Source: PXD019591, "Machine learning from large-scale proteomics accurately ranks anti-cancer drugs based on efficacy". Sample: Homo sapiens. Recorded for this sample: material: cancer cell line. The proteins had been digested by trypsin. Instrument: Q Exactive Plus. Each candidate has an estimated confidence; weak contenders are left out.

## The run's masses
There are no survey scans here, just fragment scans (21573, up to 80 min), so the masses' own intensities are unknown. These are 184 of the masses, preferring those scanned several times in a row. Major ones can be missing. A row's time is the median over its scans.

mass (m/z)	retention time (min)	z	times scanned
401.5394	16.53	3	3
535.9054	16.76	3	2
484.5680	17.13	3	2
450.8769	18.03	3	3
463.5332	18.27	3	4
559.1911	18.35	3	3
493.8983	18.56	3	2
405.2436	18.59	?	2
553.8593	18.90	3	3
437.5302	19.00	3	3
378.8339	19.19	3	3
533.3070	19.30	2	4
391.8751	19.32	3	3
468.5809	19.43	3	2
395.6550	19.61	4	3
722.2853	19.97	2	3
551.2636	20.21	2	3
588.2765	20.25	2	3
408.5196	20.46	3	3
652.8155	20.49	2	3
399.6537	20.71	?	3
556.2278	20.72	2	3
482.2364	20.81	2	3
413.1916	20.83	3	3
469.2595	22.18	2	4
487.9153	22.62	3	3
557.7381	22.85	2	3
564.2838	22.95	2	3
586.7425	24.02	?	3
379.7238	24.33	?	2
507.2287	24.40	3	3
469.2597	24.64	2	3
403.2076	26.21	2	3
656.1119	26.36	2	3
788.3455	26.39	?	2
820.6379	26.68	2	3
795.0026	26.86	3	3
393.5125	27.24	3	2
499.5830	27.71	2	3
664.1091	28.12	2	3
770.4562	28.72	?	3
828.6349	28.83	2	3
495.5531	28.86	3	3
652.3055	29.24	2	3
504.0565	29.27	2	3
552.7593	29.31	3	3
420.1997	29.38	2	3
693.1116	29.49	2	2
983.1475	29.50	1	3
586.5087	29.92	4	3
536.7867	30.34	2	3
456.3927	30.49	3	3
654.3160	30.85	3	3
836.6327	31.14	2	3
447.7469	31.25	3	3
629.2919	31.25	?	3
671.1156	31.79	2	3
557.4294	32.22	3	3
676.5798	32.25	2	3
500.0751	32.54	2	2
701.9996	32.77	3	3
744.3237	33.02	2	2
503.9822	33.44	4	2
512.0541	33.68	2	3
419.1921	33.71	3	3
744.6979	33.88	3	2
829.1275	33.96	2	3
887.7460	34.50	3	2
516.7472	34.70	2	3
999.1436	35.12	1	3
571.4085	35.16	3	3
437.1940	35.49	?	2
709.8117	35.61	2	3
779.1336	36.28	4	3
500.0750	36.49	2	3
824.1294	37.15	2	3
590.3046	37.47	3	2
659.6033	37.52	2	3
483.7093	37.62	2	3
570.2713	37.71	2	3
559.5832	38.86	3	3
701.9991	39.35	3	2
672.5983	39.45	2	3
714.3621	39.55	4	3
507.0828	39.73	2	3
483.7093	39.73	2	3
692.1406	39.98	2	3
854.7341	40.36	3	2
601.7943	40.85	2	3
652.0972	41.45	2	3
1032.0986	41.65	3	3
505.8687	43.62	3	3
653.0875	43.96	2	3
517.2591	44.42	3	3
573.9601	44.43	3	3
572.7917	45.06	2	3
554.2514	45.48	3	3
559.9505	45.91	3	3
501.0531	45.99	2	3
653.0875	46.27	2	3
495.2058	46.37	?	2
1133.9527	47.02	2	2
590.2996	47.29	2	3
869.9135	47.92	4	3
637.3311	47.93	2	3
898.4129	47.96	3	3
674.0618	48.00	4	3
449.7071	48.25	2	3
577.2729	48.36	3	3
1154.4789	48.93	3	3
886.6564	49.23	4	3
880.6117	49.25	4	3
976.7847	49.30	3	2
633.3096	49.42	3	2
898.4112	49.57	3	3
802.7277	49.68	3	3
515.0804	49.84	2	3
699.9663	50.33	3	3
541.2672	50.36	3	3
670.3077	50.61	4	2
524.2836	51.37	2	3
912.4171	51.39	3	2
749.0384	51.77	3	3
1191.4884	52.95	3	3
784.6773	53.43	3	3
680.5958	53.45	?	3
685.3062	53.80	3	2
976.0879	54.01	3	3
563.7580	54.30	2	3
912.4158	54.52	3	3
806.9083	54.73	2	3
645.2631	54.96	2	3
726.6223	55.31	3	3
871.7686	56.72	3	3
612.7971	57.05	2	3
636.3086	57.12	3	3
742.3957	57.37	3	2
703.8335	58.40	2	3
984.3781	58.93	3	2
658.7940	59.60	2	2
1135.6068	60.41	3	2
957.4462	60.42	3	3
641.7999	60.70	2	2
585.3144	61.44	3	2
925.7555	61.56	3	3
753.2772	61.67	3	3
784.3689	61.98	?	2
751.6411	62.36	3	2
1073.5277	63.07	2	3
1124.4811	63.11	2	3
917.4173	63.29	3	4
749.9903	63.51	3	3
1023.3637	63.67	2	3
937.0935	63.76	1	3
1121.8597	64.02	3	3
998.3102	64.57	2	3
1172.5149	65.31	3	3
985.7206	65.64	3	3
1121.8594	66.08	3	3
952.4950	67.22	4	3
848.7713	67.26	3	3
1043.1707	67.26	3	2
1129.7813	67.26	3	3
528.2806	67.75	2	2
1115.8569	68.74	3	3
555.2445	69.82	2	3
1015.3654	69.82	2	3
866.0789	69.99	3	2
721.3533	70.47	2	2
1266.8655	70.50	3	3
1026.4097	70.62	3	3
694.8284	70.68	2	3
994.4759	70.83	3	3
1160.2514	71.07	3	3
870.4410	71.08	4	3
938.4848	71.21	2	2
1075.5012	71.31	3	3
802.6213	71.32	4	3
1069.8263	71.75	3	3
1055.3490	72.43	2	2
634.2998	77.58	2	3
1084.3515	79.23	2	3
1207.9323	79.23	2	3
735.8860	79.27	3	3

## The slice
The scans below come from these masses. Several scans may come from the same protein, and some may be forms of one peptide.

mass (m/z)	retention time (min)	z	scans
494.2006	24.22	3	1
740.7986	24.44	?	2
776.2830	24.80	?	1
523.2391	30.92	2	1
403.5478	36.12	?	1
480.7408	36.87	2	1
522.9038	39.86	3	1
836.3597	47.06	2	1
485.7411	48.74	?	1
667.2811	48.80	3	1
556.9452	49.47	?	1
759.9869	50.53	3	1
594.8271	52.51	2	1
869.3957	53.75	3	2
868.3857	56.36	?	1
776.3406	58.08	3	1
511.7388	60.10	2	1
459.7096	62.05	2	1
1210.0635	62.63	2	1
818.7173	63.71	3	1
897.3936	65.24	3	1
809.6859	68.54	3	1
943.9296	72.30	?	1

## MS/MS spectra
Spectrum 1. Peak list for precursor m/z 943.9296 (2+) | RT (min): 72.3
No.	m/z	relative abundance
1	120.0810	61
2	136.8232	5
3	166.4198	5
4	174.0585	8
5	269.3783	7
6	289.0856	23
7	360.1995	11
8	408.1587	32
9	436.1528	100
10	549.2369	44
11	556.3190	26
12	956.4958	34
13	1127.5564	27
Best match: (ac)-MDFLLGNPFSS(ph)PVGQR - fair, 80%; or (ac)-MDFLLGNPFS(ph)SPVGQR - speculative, 20%
The doubt is over which residue is modified.
Source protein: Target of Myb1 membrane trafficking protein (TOM1, O60784)
Fragment matches, assuming the first:
ion	m/z
immonium F	120.08
b1	174.06
b2	289.09
y3	360.20
a3	408.16
b3	436.15
b4	549.24
y5	556.32
y9-H3PO4	956.50
y11-H3PO4	1127.56

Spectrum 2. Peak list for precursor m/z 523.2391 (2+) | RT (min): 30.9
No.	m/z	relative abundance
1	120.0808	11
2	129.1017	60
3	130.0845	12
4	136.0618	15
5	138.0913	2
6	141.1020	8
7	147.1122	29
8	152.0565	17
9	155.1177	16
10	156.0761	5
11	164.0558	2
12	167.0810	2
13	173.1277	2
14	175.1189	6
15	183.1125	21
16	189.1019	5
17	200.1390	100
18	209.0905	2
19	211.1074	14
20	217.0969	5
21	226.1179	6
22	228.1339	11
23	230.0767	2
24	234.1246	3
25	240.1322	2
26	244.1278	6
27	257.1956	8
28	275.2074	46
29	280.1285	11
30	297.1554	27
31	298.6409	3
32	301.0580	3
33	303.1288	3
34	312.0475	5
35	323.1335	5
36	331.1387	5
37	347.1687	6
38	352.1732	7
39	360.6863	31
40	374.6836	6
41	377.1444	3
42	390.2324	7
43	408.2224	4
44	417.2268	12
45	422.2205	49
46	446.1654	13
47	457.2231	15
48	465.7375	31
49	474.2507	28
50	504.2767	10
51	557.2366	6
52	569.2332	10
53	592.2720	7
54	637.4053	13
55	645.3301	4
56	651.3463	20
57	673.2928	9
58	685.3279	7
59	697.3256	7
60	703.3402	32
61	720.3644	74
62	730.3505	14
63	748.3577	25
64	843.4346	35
Best match: NIS(ph)FNDKK - firm, 99%
Source protein: Moesin (MSN, P26038) (or a close relative)
Fragment matches:
ion	m/z
immonium F	120.08
y1-H2O	129.10
y1-NH3	130.08
y1	147.11
a2	200.14
b2-NH3	211.11
b2	228.13
internal ND	230.08
y4-NH3++	244.13
y2-H2O	257.20
y2	275.21
b3-H3PO4	297.16
y6-H3PO4++	360.69
internal FND	377.14
y3	390.23
y7-H3PO4++	417.23
precursor-H3PO4++	474.25
y4	504.28
y5	651.35
b6-H3PO4	673.29
y6-H3PO4	720.36

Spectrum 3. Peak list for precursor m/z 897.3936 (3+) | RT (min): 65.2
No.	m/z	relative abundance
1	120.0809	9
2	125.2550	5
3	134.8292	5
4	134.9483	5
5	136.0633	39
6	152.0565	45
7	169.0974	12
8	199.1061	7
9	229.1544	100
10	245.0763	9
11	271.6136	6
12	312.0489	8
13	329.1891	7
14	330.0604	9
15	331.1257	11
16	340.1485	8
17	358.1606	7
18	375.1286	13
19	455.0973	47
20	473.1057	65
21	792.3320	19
Best match: EDLAYMNHIMVSVS(ph)PPEEHAMPI - speculative, 35%; or EDLAY(ph)MNHIMVSVSPPEEHAMPI - speculative, 15%; or EDLAYMNHIMVS(ph)VSPPEEHAMPI - speculative, 10%
The doubt is over which residue is modified.
Source protein: Transcription factor ETV6 (ETV6, P41212), if the peptide is right
Fragment matches, assuming the first:
ion	m/z
y2	229.15
b2	245.08
b3-H2O	340.15
b3	358.16

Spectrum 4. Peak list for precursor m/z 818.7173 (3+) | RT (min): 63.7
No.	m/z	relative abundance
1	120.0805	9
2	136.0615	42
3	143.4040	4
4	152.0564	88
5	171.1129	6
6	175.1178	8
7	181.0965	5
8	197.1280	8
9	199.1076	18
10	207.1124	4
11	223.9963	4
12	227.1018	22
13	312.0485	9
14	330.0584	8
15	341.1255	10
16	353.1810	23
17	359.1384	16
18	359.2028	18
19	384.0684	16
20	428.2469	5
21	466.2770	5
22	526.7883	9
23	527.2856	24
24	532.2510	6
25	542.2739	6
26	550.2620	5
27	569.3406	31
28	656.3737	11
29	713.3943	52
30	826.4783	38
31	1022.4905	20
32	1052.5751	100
Best match: (pyro)-QLQQS(ph)PTPTC(cam)PTPELGSPLPSR - tentative, 55%; or (pyro)-QLQQSPTPTC(cam)PT(ph)PELGSPLPSR - speculative, 15%; or (pyro)-QLQQSPT(ph)PTC(cam)PTPELGSPLPSR - speculative, 15%; or (pyro)-QLQQSPTPT(ph)C(cam)PTPELGSPLPSR - speculative, 5%
The doubt is over which residue is modified.
Source protein: Codanin-1 (CDAN1, Q8IWY9)
Fragment matches, assuming the first:
ion	m/z
internal LG	171.11
y1	175.12
internal PT-H2O	181.10
a2	197.13
internal PT	199.11
b2-H2O	207.11
internal PE	227.10
internal PTC(cam)-H2O	341.13
b3	353.18
internal PTC(cam)	359.14
y3	359.20
y10++	526.79
b5-H3PO4	550.26
y5	569.34
y6	656.37
y7	713.39
y8	826.48
y10	1052.58

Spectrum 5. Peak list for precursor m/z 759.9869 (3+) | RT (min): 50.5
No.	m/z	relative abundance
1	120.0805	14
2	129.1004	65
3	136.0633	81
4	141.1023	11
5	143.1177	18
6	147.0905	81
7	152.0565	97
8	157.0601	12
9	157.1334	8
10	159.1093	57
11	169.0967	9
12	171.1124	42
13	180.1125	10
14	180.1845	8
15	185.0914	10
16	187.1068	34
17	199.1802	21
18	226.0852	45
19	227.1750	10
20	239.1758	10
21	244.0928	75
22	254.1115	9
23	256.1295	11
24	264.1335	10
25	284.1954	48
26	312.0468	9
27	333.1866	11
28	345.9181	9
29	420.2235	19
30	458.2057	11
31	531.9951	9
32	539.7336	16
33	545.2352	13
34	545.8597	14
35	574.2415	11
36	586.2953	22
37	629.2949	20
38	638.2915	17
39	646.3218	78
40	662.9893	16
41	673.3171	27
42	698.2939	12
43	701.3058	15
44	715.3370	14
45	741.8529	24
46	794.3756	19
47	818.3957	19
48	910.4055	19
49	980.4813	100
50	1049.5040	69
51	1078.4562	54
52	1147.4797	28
Best match: SSSVSPSSWKS(ph)PPAS(ph)PESWK - good, 85%
Source protein: Chromosome alignment-maintaining phosphoprotein 1 (CHAMP1, Q96JM3)
Fragment matches:
ion	m/z
y1-H2O	129.10
b2-H2O	157.06
b3-H2O	244.09
y2	333.19
y3	420.22
internal PSSW	458.21
y9++	539.73
y10-H3PO4++	574.24
internal PSSWK	586.30
y5-NH3	629.29
y11-H3PO4++	638.29
y5	646.32
b8-H2O	701.31
y6-H3PO4	715.34
y16-H3PO4++	910.41
y9-H3PO4	980.48
y9	1078.46
y10-H3PO4	1147.48

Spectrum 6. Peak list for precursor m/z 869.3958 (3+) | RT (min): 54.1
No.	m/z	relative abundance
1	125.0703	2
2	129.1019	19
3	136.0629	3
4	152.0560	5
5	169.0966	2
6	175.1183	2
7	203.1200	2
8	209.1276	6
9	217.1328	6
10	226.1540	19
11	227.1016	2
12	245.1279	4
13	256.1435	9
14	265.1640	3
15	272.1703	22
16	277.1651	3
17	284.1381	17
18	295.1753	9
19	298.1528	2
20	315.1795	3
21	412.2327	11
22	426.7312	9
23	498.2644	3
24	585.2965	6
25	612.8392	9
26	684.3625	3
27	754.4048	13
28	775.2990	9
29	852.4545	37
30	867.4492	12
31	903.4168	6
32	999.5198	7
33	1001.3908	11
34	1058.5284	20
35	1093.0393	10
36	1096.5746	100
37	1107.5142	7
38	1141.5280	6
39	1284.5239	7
Best match: KPS(ph)PSES(ph)PEPWKPFPAVSPEPR - fair, 80%; or KPS(ph)PS(ph)ESPEPWKPFPAVSPEPR - speculative, 20%
The doubt is over which residue is modified.
Source protein: Chromosome alignment-maintaining phosphoprotein 1 (CHAMP1, Q96JM3)
Fragment matches, assuming the first:
ion	m/z
internal PA	169.10
y1	175.12
b2-NH3	209.13
internal PF-CO	217.13
b2	226.15
internal PE	227.10
internal PF	245.13
internal PW-CO	256.14
y2	272.17
internal PW	284.14
b3-H3PO4	295.18
internal WK	315.18
internal PWK	412.23
y8++	426.73
y4	498.26
y5	585.30
y11++	612.84
y6	684.36
y13++	754.40
b7-H3PO4	775.30
y8	852.45
y15++	867.45
y9	999.52
b9-H3PO4	1001.39
y19-H3PO4++	1058.53
y10	1096.57
y19++	1107.51
b11-H3PO4	1284.52

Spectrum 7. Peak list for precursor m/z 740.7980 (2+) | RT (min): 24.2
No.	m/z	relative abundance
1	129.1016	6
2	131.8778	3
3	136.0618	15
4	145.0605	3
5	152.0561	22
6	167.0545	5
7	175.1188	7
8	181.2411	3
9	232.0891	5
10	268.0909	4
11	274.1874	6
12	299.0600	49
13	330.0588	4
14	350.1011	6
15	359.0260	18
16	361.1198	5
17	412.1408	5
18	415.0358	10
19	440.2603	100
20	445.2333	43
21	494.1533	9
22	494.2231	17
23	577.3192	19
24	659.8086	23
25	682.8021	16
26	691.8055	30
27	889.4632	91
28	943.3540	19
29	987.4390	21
Best match: SGSM(ox)DPSGAHPS(ph)VR - firm, 99%
Source protein: KH domain-containing, RNA-binding, signal transduction-associated protein 1 (KHDRBS1, Q07666)
Fragment matches:
ion	m/z
b2	145.06
y1	175.12
b3	232.09
y2	274.19
internal SM(ox)D	350.10
b4-H2O	361.12
y4-H3PO4	440.26
y9-H3PO4++	445.23
b5	494.15
y9++	494.22
y5-H3PO4	577.32
precursor-H3PO4++	691.81
y9-H3PO4	889.46
b10	943.35
y9	987.44

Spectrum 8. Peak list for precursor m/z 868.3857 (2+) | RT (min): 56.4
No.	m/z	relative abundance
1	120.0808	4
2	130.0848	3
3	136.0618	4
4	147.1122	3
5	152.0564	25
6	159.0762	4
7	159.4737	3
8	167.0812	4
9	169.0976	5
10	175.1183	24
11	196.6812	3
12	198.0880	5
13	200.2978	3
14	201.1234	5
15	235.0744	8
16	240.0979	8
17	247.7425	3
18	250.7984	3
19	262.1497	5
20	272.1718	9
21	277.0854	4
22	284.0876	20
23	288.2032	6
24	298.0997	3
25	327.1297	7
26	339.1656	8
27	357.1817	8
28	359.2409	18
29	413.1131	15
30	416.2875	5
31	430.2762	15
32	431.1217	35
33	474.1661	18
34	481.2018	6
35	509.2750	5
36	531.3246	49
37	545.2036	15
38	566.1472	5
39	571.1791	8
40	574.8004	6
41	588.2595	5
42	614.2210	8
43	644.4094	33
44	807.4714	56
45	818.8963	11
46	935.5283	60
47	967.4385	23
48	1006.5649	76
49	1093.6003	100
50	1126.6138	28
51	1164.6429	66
Best match: AS(ph)GEM(ox)ASAQYITAALR - firm, 99%
Source protein: Ubiquitin carboxyl-terminal hydrolase 14 (USP14, P54578)
Fragment matches:
ion	m/z
internal AS	159.08
y1	175.12
b3-H3PO4	198.09
internal EM(ox)	277.09
y2	288.20
b4-H3PO4	327.13
y3	359.24
y4	430.28
b5-H3PO4	474.17
y5	531.32
b6-H3PO4	545.20
y6	644.41
y7	807.47
y8	935.53
y9	1006.56
y10	1093.60
y11	1164.64

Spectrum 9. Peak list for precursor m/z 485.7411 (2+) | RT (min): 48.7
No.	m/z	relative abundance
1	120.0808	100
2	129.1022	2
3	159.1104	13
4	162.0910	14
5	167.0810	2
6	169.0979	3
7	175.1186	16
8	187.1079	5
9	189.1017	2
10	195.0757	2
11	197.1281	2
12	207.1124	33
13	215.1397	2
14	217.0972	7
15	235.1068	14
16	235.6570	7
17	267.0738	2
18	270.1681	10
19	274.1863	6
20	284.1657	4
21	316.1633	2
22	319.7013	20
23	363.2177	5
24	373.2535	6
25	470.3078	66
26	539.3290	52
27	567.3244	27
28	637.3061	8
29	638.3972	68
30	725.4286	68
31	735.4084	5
Best match: FSVS(ph)PVVR - firm, 99%
Source protein: Elongation factor 2 (EEF2, P13639)
Fragment matches:
ion	m/z
immonium F	120.08
internal SV-CO	159.11
internal SV-H2O	169.10
y1	175.12
internal SV	187.11
internal PV	197.13
a2	207.11
b2-H2O	217.10
b2	235.11
y4++	235.66
internal VS(ph)	267.07
y5-H3PO4++	270.17
y2	274.19
b3-H2O	316.16
y6-H3PO4++	319.70
y7-H3PO4++	363.22
y3	373.25
y4	470.31
y5-H3PO4	539.33
y5	637.31
y6-H3PO4	638.40
y7-H3PO4	725.43

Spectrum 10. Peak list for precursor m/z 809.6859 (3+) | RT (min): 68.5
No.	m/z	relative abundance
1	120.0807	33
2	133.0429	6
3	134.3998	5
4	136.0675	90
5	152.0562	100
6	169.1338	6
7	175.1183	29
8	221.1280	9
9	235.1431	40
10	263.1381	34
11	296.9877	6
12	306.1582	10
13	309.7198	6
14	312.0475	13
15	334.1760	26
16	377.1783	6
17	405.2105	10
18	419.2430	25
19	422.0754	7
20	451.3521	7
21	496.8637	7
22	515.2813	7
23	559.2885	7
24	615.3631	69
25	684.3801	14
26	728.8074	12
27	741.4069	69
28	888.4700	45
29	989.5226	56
Best match: VYAAATEDMDC(cam)LTFGS(ph)PVLMR - firm, 99%
Source protein: Flap endonuclease 1 (FEN1, P39748)
Fragment matches:
ion	m/z
immonium F	120.08
immonium C(cam)	133.04
y1	175.12
a2	235.14
b2	263.14
y2	306.16
b3	334.18
internal YAAA	377.18
b4	405.21
y3	419.24
b6-H2O	559.29
y5	615.36
y6-H3PO4	684.38
y7-H3PO4	741.41
y8-H3PO4	888.47
y9-H3PO4	989.52

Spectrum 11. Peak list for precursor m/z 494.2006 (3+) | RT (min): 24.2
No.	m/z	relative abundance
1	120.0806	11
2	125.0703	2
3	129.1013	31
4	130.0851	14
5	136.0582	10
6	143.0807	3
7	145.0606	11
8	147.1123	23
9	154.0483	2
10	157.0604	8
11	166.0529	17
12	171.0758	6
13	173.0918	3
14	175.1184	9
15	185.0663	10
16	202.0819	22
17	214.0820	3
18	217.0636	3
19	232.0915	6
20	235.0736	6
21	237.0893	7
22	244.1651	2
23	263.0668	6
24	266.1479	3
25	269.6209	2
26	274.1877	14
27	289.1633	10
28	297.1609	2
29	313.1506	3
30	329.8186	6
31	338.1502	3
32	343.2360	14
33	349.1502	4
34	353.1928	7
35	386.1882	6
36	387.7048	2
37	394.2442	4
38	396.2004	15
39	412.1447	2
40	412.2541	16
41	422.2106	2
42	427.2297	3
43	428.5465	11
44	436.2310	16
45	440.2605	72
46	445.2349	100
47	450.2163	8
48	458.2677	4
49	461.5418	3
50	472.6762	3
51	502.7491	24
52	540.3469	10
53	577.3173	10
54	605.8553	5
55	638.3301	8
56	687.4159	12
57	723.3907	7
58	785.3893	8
Same neutral mass as scan 7, in a different charge state and at about the same time. The peaks in common include scan 7's b2, b3, y1 and y2.
Best match: SGSM(ox)DPSGAHPS(ph)VR - firm, 99%
Source protein: KH domain-containing, RNA-binding, signal transduction-associated protein 1 (KHDRBS1, Q07666)
Fragment matches:
ion	m/z
b2	145.06
y1	175.12
b3-H2O	214.08
internal SM(ox)-H2O	217.06
b3	232.09
internal SM(ox)	235.07
internal M(ox)D	263.07
y4++	269.62
y2	274.19
y5-H3PO4++	289.16
internal PSGA	313.15
y5++	338.15
y7-H3PO4++	353.19
y4-H3PO4	440.26
y9-H3PO4++	445.23
precursor-H3PO4+++	461.54
y10-H3PO4++	502.75
y5-H3PO4	577.32

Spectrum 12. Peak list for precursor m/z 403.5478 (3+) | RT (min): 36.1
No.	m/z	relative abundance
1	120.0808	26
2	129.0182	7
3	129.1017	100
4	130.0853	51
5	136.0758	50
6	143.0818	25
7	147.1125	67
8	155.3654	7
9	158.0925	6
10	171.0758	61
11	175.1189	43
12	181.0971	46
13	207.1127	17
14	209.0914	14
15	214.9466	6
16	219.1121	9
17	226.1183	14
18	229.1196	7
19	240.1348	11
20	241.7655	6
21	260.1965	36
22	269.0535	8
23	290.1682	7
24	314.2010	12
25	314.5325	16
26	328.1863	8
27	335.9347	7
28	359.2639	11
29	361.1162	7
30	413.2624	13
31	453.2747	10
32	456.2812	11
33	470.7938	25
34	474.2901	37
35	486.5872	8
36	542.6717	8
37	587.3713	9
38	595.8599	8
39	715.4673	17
Best match: S(ph)TPQKLDVIK - tentative, 50%; or ST(ph)PQKLDVIK - tentative, 50%
The doubt is over which residue is modified.
Source protein: Serine/threonine-protein kinase Nek9 (NEK9, Q8TD19)
Fragment matches, assuming the first:
ion	m/z
y1-H2O	129.10
y1-NH3	130.09
y1	147.11
b2-H3PO4	171.08
internal PQ	226.12
internal LD	229.12
y2	260.20
b2	269.05
internal LDV	328.19
y3	359.26
y7-H2O++	413.26
y4-H2O	456.28
y8++	470.79
y4	474.29
y5	587.37
y6	715.47

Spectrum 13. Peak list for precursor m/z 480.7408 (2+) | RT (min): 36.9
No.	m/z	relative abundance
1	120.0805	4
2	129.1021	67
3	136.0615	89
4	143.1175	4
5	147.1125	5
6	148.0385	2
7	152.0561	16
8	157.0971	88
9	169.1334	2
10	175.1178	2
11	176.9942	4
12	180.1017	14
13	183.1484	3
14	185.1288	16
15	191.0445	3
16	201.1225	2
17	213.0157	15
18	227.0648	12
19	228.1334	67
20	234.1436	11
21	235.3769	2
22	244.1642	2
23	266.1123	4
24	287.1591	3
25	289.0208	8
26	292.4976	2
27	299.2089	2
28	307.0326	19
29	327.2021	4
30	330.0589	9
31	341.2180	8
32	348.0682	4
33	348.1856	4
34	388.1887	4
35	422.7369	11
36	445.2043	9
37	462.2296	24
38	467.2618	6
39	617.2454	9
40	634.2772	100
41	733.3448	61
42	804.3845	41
Best match: (carb)-LAVGDNNSK - good, 90%
Source protein: Ras GTPase-activating-like protein IQGAP1 (IQGAP1, P46940)
Fragment matches:
ion	m/z
a1	129.10
y1	147.11
b1	157.10
b2	228.13
y2	234.14
a3	299.21
b3	327.20
y3	348.19
y4-NH3	445.20
y4	462.23
y6-NH3	617.25
y6	634.28
y7	733.34
y8	804.38

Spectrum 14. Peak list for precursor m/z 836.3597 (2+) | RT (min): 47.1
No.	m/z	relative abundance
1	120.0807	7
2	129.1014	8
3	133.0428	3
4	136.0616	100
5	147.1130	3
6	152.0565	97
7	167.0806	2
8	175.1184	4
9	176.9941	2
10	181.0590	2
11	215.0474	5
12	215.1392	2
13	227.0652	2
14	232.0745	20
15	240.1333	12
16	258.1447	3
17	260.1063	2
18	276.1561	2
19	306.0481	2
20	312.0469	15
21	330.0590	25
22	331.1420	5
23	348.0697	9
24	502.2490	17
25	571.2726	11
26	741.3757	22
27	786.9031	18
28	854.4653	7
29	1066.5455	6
Best match: AC(cam)VC(cam)QTLGIS(ph)PEEK - firm, 99%
Source protein: Structural maintenance of chromosomes flexible hinge domain-containing protein 1 (SMCHD1, A6NHR9)
Fragment matches:
ion	m/z
y1-H2O	129.10
immonium C(cam)	133.04
y1	147.11
b2	232.07
y2-H2O	258.14
y2	276.16
b3	331.14
y4	502.25
y5-H3PO4	571.27
y7-H3PO4	741.38
y8-H3PO4	854.47

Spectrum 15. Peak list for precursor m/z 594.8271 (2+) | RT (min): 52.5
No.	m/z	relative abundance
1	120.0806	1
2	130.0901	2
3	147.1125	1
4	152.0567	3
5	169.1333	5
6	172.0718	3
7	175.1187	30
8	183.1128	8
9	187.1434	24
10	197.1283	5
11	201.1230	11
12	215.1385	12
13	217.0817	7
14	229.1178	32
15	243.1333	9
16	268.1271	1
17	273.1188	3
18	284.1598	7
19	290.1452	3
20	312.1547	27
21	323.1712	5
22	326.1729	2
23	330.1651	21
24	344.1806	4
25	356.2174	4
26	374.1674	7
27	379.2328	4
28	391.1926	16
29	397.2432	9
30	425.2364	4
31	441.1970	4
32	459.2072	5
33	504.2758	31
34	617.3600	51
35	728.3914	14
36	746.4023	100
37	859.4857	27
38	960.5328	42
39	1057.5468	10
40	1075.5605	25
Best match: IDTIEIITDR - firm, 99%
Source protein: Heterogeneous nuclear ribonucleoproteins A2/B1 (HNRNPA2B1, P22626)
Fragment matches:
ion	m/z
y1	175.12
internal TI-CO	187.14
internal TI-H2O	197.13
a2	201.12
internal TI	215.14
internal DT	217.08
b2	229.12
internal IE	243.13
y2-NH3	273.12
y2	290.15
b3-H2O	312.15
internal TIE-H2O	326.17
b3	330.17
internal TIE	344.18
internal IEI	356.22
y3-NH3	374.17
y3	391.19
b4-H2O	425.24
internal DTIE	459.21
y4	504.28
y5	617.36
y6-H2O	728.39
y6	746.40
y7	859.49
y8	960.53
y9-H2O	1057.55
y9	1075.56

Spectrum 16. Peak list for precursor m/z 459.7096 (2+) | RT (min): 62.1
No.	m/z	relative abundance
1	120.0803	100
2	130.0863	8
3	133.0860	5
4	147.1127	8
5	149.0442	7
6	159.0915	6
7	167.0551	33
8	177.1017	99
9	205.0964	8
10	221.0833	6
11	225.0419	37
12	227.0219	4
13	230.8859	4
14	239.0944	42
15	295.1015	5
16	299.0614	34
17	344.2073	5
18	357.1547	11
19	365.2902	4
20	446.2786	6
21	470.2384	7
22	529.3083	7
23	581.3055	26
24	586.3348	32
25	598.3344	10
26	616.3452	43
Best match: no peptide assigned

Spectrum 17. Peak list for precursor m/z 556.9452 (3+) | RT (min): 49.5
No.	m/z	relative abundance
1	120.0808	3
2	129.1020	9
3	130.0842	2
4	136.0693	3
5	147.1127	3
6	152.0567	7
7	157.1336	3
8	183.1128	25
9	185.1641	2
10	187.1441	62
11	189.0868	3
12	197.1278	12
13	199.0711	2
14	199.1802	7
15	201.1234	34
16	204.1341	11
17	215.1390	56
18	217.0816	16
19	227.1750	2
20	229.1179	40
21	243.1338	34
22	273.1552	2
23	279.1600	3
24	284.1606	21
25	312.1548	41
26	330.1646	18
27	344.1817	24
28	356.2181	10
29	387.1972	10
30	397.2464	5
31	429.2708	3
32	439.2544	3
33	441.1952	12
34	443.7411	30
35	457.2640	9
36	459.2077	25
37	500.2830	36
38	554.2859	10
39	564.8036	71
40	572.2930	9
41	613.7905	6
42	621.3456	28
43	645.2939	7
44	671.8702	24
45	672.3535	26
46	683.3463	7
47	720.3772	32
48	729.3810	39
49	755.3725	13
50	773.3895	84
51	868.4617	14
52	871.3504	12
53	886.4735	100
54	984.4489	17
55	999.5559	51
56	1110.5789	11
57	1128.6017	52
Against scan 15, this peptide measures about 480.17 Da heavier. Shared peaks include that scan's b2 and b3. Moved by the same mass: scan 15's y4 to 984.45 (y8 here).
Best match: IDTIEIITDRQS(ph)GK - firm, 98%
Source protein: Heterogeneous nuclear ribonucleoproteins A2/B1 (HNRNPA2B1, P22626)
Fragment matches:
ion	m/z
y1-H2O	129.10
y1-NH3	130.08
y1	147.11
internal TI-CO	187.14
internal DT-CO	189.09
internal TI-H2O	197.13
internal DT-H2O	199.07
internal II-CO	199.18
a2	201.12
y2	204.13
internal TI	215.14
internal DT	217.08
internal II	227.18
b2	229.12
internal IE	243.13
y3-H3PO4	273.16
y5-H3PO4++	279.16
b3-H2O	312.15
b3	330.16
internal TIE	344.18
internal IEI	356.22
y7-H3PO4++	387.20
y8-H3PO4++	443.74
internal TIEI	457.26
internal DTIE	459.21
y9-H3PO4++	500.28
b5-H2O	554.29
y10-H3PO4++	564.80
b5	572.29
y10++	613.79
y11-H3PO4++	621.35
y12-H3PO4++	671.87
y13-H3PO4++	729.38
y7-H3PO4	773.39
y8-H3PO4	886.47
y8	984.45
y9-H3PO4	999.56
y10-H3PO4	1128.60

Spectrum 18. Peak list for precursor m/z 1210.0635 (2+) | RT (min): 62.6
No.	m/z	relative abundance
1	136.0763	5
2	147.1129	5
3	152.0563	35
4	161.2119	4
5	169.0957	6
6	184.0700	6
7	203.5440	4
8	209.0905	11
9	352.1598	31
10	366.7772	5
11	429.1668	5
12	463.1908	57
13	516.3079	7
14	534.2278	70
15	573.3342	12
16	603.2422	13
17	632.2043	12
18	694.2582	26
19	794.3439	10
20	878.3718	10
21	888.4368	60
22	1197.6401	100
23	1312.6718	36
Best match: EPGS(ph)QAC(cam)LAIDPLVGEEGGAAVAK - good, 90%
Source protein: Interleukin-17 receptor A (IL17RA, Q96F46)
Fragment matches:
ion	m/z
y1	147.11
b2-H2O	209.09
y6	516.31
y7	573.33
b6-H2O	632.20
y10	888.44
y13	1197.64
y14	1312.67

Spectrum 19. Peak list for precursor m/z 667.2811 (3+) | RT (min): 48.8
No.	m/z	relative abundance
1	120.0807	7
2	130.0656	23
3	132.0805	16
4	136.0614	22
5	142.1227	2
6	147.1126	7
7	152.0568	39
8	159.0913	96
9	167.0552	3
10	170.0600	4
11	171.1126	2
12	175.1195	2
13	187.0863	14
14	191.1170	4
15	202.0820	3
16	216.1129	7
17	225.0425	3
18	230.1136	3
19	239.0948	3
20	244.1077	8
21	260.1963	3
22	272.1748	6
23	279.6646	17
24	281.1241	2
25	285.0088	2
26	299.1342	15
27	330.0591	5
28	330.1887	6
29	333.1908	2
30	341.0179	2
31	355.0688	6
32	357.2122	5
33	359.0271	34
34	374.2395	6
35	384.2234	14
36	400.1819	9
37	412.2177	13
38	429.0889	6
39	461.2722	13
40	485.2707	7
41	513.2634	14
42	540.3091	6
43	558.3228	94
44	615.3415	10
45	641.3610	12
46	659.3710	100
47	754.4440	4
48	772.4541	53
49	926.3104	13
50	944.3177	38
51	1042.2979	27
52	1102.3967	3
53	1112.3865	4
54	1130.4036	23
Best match: KDDS(ph)DDDGGGWITPSNIK - good, 90%
Source protein: RNA-binding protein NOB1 (NOB1, Q9ULX3)
Fragment matches:
ion	m/z
y1	147.11
immonium W	159.09
internal SN	202.08
internal GW-CO	216.11
internal GW	244.11
y2	260.20
y5++	279.66
internal PSN-H2O	281.12
internal PSN	299.13
y6++	330.19
y3-NH3	357.21
y3	374.24
internal TPSN	400.18
internal PSNI	412.22
y4	461.27
y5-H2O	540.31
y5	558.32
y6-H2O	641.36
y6	659.37
y7-H2O	754.44
y7	772.45
b10-H3PO4	944.32
b10	1042.30
b11-H3PO4	1130.40

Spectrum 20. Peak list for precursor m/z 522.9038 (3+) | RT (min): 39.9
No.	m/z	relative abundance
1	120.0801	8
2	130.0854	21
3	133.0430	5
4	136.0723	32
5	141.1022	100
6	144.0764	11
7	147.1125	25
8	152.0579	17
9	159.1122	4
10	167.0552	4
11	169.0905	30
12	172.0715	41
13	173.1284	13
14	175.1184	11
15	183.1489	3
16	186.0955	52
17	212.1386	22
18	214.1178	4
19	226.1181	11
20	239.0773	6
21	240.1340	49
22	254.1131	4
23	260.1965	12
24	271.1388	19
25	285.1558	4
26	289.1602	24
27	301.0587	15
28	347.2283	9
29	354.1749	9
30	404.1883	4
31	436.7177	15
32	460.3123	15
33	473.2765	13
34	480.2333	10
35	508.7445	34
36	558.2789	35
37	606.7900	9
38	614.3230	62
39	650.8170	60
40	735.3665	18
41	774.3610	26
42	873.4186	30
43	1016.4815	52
Best match: S(ph)VANVGSHC(cam)DLSLK - firm, 99%
Source protein: Filamin-A (FLNA, P21333)
Fragment matches:
ion	m/z
y1-NH3	130.09
immonium C(cam)	133.04
y1	147.11
internal NV	214.12
a2	239.08
b3-H3PO4	240.13
y2	260.20
internal NVG	271.14
internal VAN	285.16
y3	347.23
b4-H3PO4	354.17
y7++	436.72
y4	460.31
y8++	480.23
y9++	508.74
y10++	558.28
y11-NH3++	606.79
y12++	650.82
y6	735.37
y9	1016.48

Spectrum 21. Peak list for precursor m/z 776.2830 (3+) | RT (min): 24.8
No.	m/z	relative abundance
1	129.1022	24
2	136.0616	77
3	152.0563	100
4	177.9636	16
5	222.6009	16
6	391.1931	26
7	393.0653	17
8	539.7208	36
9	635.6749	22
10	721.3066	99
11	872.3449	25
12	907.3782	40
Best match: KGDVEGS(ph)QS(ph)QDEGEGSGESER - tentative, 60%
Source protein: Structural maintenance of chromosomes protein 3 (SMC3, Q9UQE7), if the peptide is right
Fragment matches:
ion	m/z
y3	391.19
b10-H3PO4++	539.72
y7	721.31
y9	907.38

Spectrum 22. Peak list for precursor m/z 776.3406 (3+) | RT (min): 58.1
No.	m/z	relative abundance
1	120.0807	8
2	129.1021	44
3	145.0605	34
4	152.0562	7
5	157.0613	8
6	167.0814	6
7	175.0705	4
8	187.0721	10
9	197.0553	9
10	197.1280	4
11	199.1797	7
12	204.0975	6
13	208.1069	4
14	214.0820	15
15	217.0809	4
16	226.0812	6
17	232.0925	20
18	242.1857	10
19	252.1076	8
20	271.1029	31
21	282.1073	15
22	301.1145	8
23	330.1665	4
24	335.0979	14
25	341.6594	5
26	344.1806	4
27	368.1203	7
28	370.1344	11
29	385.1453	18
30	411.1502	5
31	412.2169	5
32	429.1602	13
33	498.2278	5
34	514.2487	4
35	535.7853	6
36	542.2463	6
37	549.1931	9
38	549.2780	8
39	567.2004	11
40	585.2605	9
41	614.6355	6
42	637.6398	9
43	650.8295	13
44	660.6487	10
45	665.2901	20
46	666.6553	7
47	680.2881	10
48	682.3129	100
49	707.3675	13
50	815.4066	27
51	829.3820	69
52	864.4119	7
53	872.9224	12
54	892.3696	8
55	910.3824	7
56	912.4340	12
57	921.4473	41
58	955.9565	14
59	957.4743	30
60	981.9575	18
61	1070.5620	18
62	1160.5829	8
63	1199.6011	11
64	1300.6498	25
Best match: SGSSS(ph)PDSEITELKFPSINHD - good, 90%
Source protein: CTP synthase 1 (CTPS1, P17812)
Fragment matches:
ion	m/z
immonium F	120.08
b2	145.06
internal SS-H2O	157.06
internal SS	175.07
a3	204.10
b3-H2O	214.08
internal SE	217.08
b3	232.09
internal LK	242.19
internal NH	252.11
y2	271.10
b4-H2O	301.11
internal SEI	330.17
y6++	341.66
internal EIT	344.18
y3-NH3	368.12
y3	385.15
internal PSIN	412.22
internal PDSE	429.16
y4	498.23
y9++	535.79
internal PDSEI	542.25
internal PSINH	549.28
y5	585.26
y11++	650.83
y6-NH3	665.29
y6	682.31
y12++	707.37
y14++	815.41
y7	829.38
y15-NH3++	864.41
y15++	872.92
y16-H2O++	912.43
y16++	921.45
y17-H3PO4++	955.96
y8	957.47
y9	1070.56
y10	1199.60
y11	1300.65

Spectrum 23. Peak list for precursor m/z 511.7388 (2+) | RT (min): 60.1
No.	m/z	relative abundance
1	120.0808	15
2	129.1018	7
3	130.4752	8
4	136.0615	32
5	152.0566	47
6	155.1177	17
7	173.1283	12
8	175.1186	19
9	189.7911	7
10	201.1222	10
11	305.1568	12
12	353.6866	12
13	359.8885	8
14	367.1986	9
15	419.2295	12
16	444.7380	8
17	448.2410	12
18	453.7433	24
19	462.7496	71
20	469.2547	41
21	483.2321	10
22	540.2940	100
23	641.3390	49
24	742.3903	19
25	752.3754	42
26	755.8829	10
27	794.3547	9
Best match: S(ph)LTTAFFR - good, 95%
Source protein: Ras-related protein Rab-27A (RAB27A, P51159) (or a close relative)
Fragment matches:
ion	m/z
immonium F	120.08
y1	175.12
y2-NH3	305.16
y7-H2O++	419.23
precursor-H3PO4++	462.75
y3	469.25
y4	540.29
y5	641.34
y6	742.39

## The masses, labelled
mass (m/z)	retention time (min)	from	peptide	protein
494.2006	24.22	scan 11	SGSM(ox)DPSGAHPS(ph)VR	KHDRBS1
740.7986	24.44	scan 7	SGSM(ox)DPSGAHPS(ph)VR	KHDRBS1
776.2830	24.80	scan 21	KGDVEGS(ph)QS(ph)QDEGEGSGESER (uncertain)	SMC3, if the peptide is right
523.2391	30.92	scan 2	NIS(ph)FNDKK	MSN (or a close relative)
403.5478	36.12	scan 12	S(ph)TPQKLDVIK (site uncertain)	NEK9
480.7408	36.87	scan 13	(carb)-LAVGDNNSK	IQGAP1
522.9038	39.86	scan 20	S(ph)VANVGSHC(cam)DLSLK	FLNA
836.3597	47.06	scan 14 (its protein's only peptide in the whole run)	AC(cam)VC(cam)QTLGIS(ph)PEEK	SMCHD1 (rests on one peptide)
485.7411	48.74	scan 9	FSVS(ph)PVVR	EEF2
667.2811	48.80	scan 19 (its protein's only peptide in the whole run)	KDDS(ph)DDDGGGWITPSNIK	NOB1 (rests on one peptide)
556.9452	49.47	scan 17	IDTIEIITDRQS(ph)GK	HNRNPA2B1
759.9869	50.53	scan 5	SSSVSPSSWKS(ph)PPAS(ph)PESWK	CHAMP1
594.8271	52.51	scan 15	IDTIEIITDR	HNRNPA2B1
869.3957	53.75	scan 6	KPS(ph)PSES(ph)PEPWKPFPAVSPEPR (site uncertain)	CHAMP1
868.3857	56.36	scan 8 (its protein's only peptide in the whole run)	AS(ph)GEM(ox)ASAQYITAALR	USP14 (rests on one peptide)
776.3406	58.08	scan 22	SGSSS(ph)PDSEITELKFPSINHD	CTPS1
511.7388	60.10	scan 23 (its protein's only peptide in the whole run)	S(ph)LTTAFFR	RAB27A (or a close relative) (rests on one peptide)
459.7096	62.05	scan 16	unknown	-
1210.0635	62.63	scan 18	EPGS(ph)QAC(cam)LAIDPLVGEEGGAAVAK	IL17RA
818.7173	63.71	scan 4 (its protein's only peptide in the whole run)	(pyro)-QLQQS(ph)PTPTC(cam)PTPELGSPLPSR (site uncertain)	CDAN1 (rests on one peptide)
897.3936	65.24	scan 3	EDLAYMNHIMVSVS(ph)PPEEHAMPI (only a guess)	ETV6, if the peptide is right
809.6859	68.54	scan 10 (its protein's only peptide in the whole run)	VYAAATEDMDC(cam)LTFGS(ph)PVLMR	FEN1 (rests on one peptide)
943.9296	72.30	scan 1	(ac)-MDFLLGNPFSS(ph)PVGQR (site uncertain)	TOM1

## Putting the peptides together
- Scans 5 and 6: 2 peptides of Chromosome alignment-maintaining phosphoprotein 1 (CHAMP1, Q96JM3). These scans cover residues 280-301 and 372-391 of its 812 residues.
- Scans 15 and 17: 2 peptides of Heterogeneous nuclear ribonucleoproteins A2/B1 (HNRNPA2B1, P22626). These scans cover residues 138-151 of its 353 residues.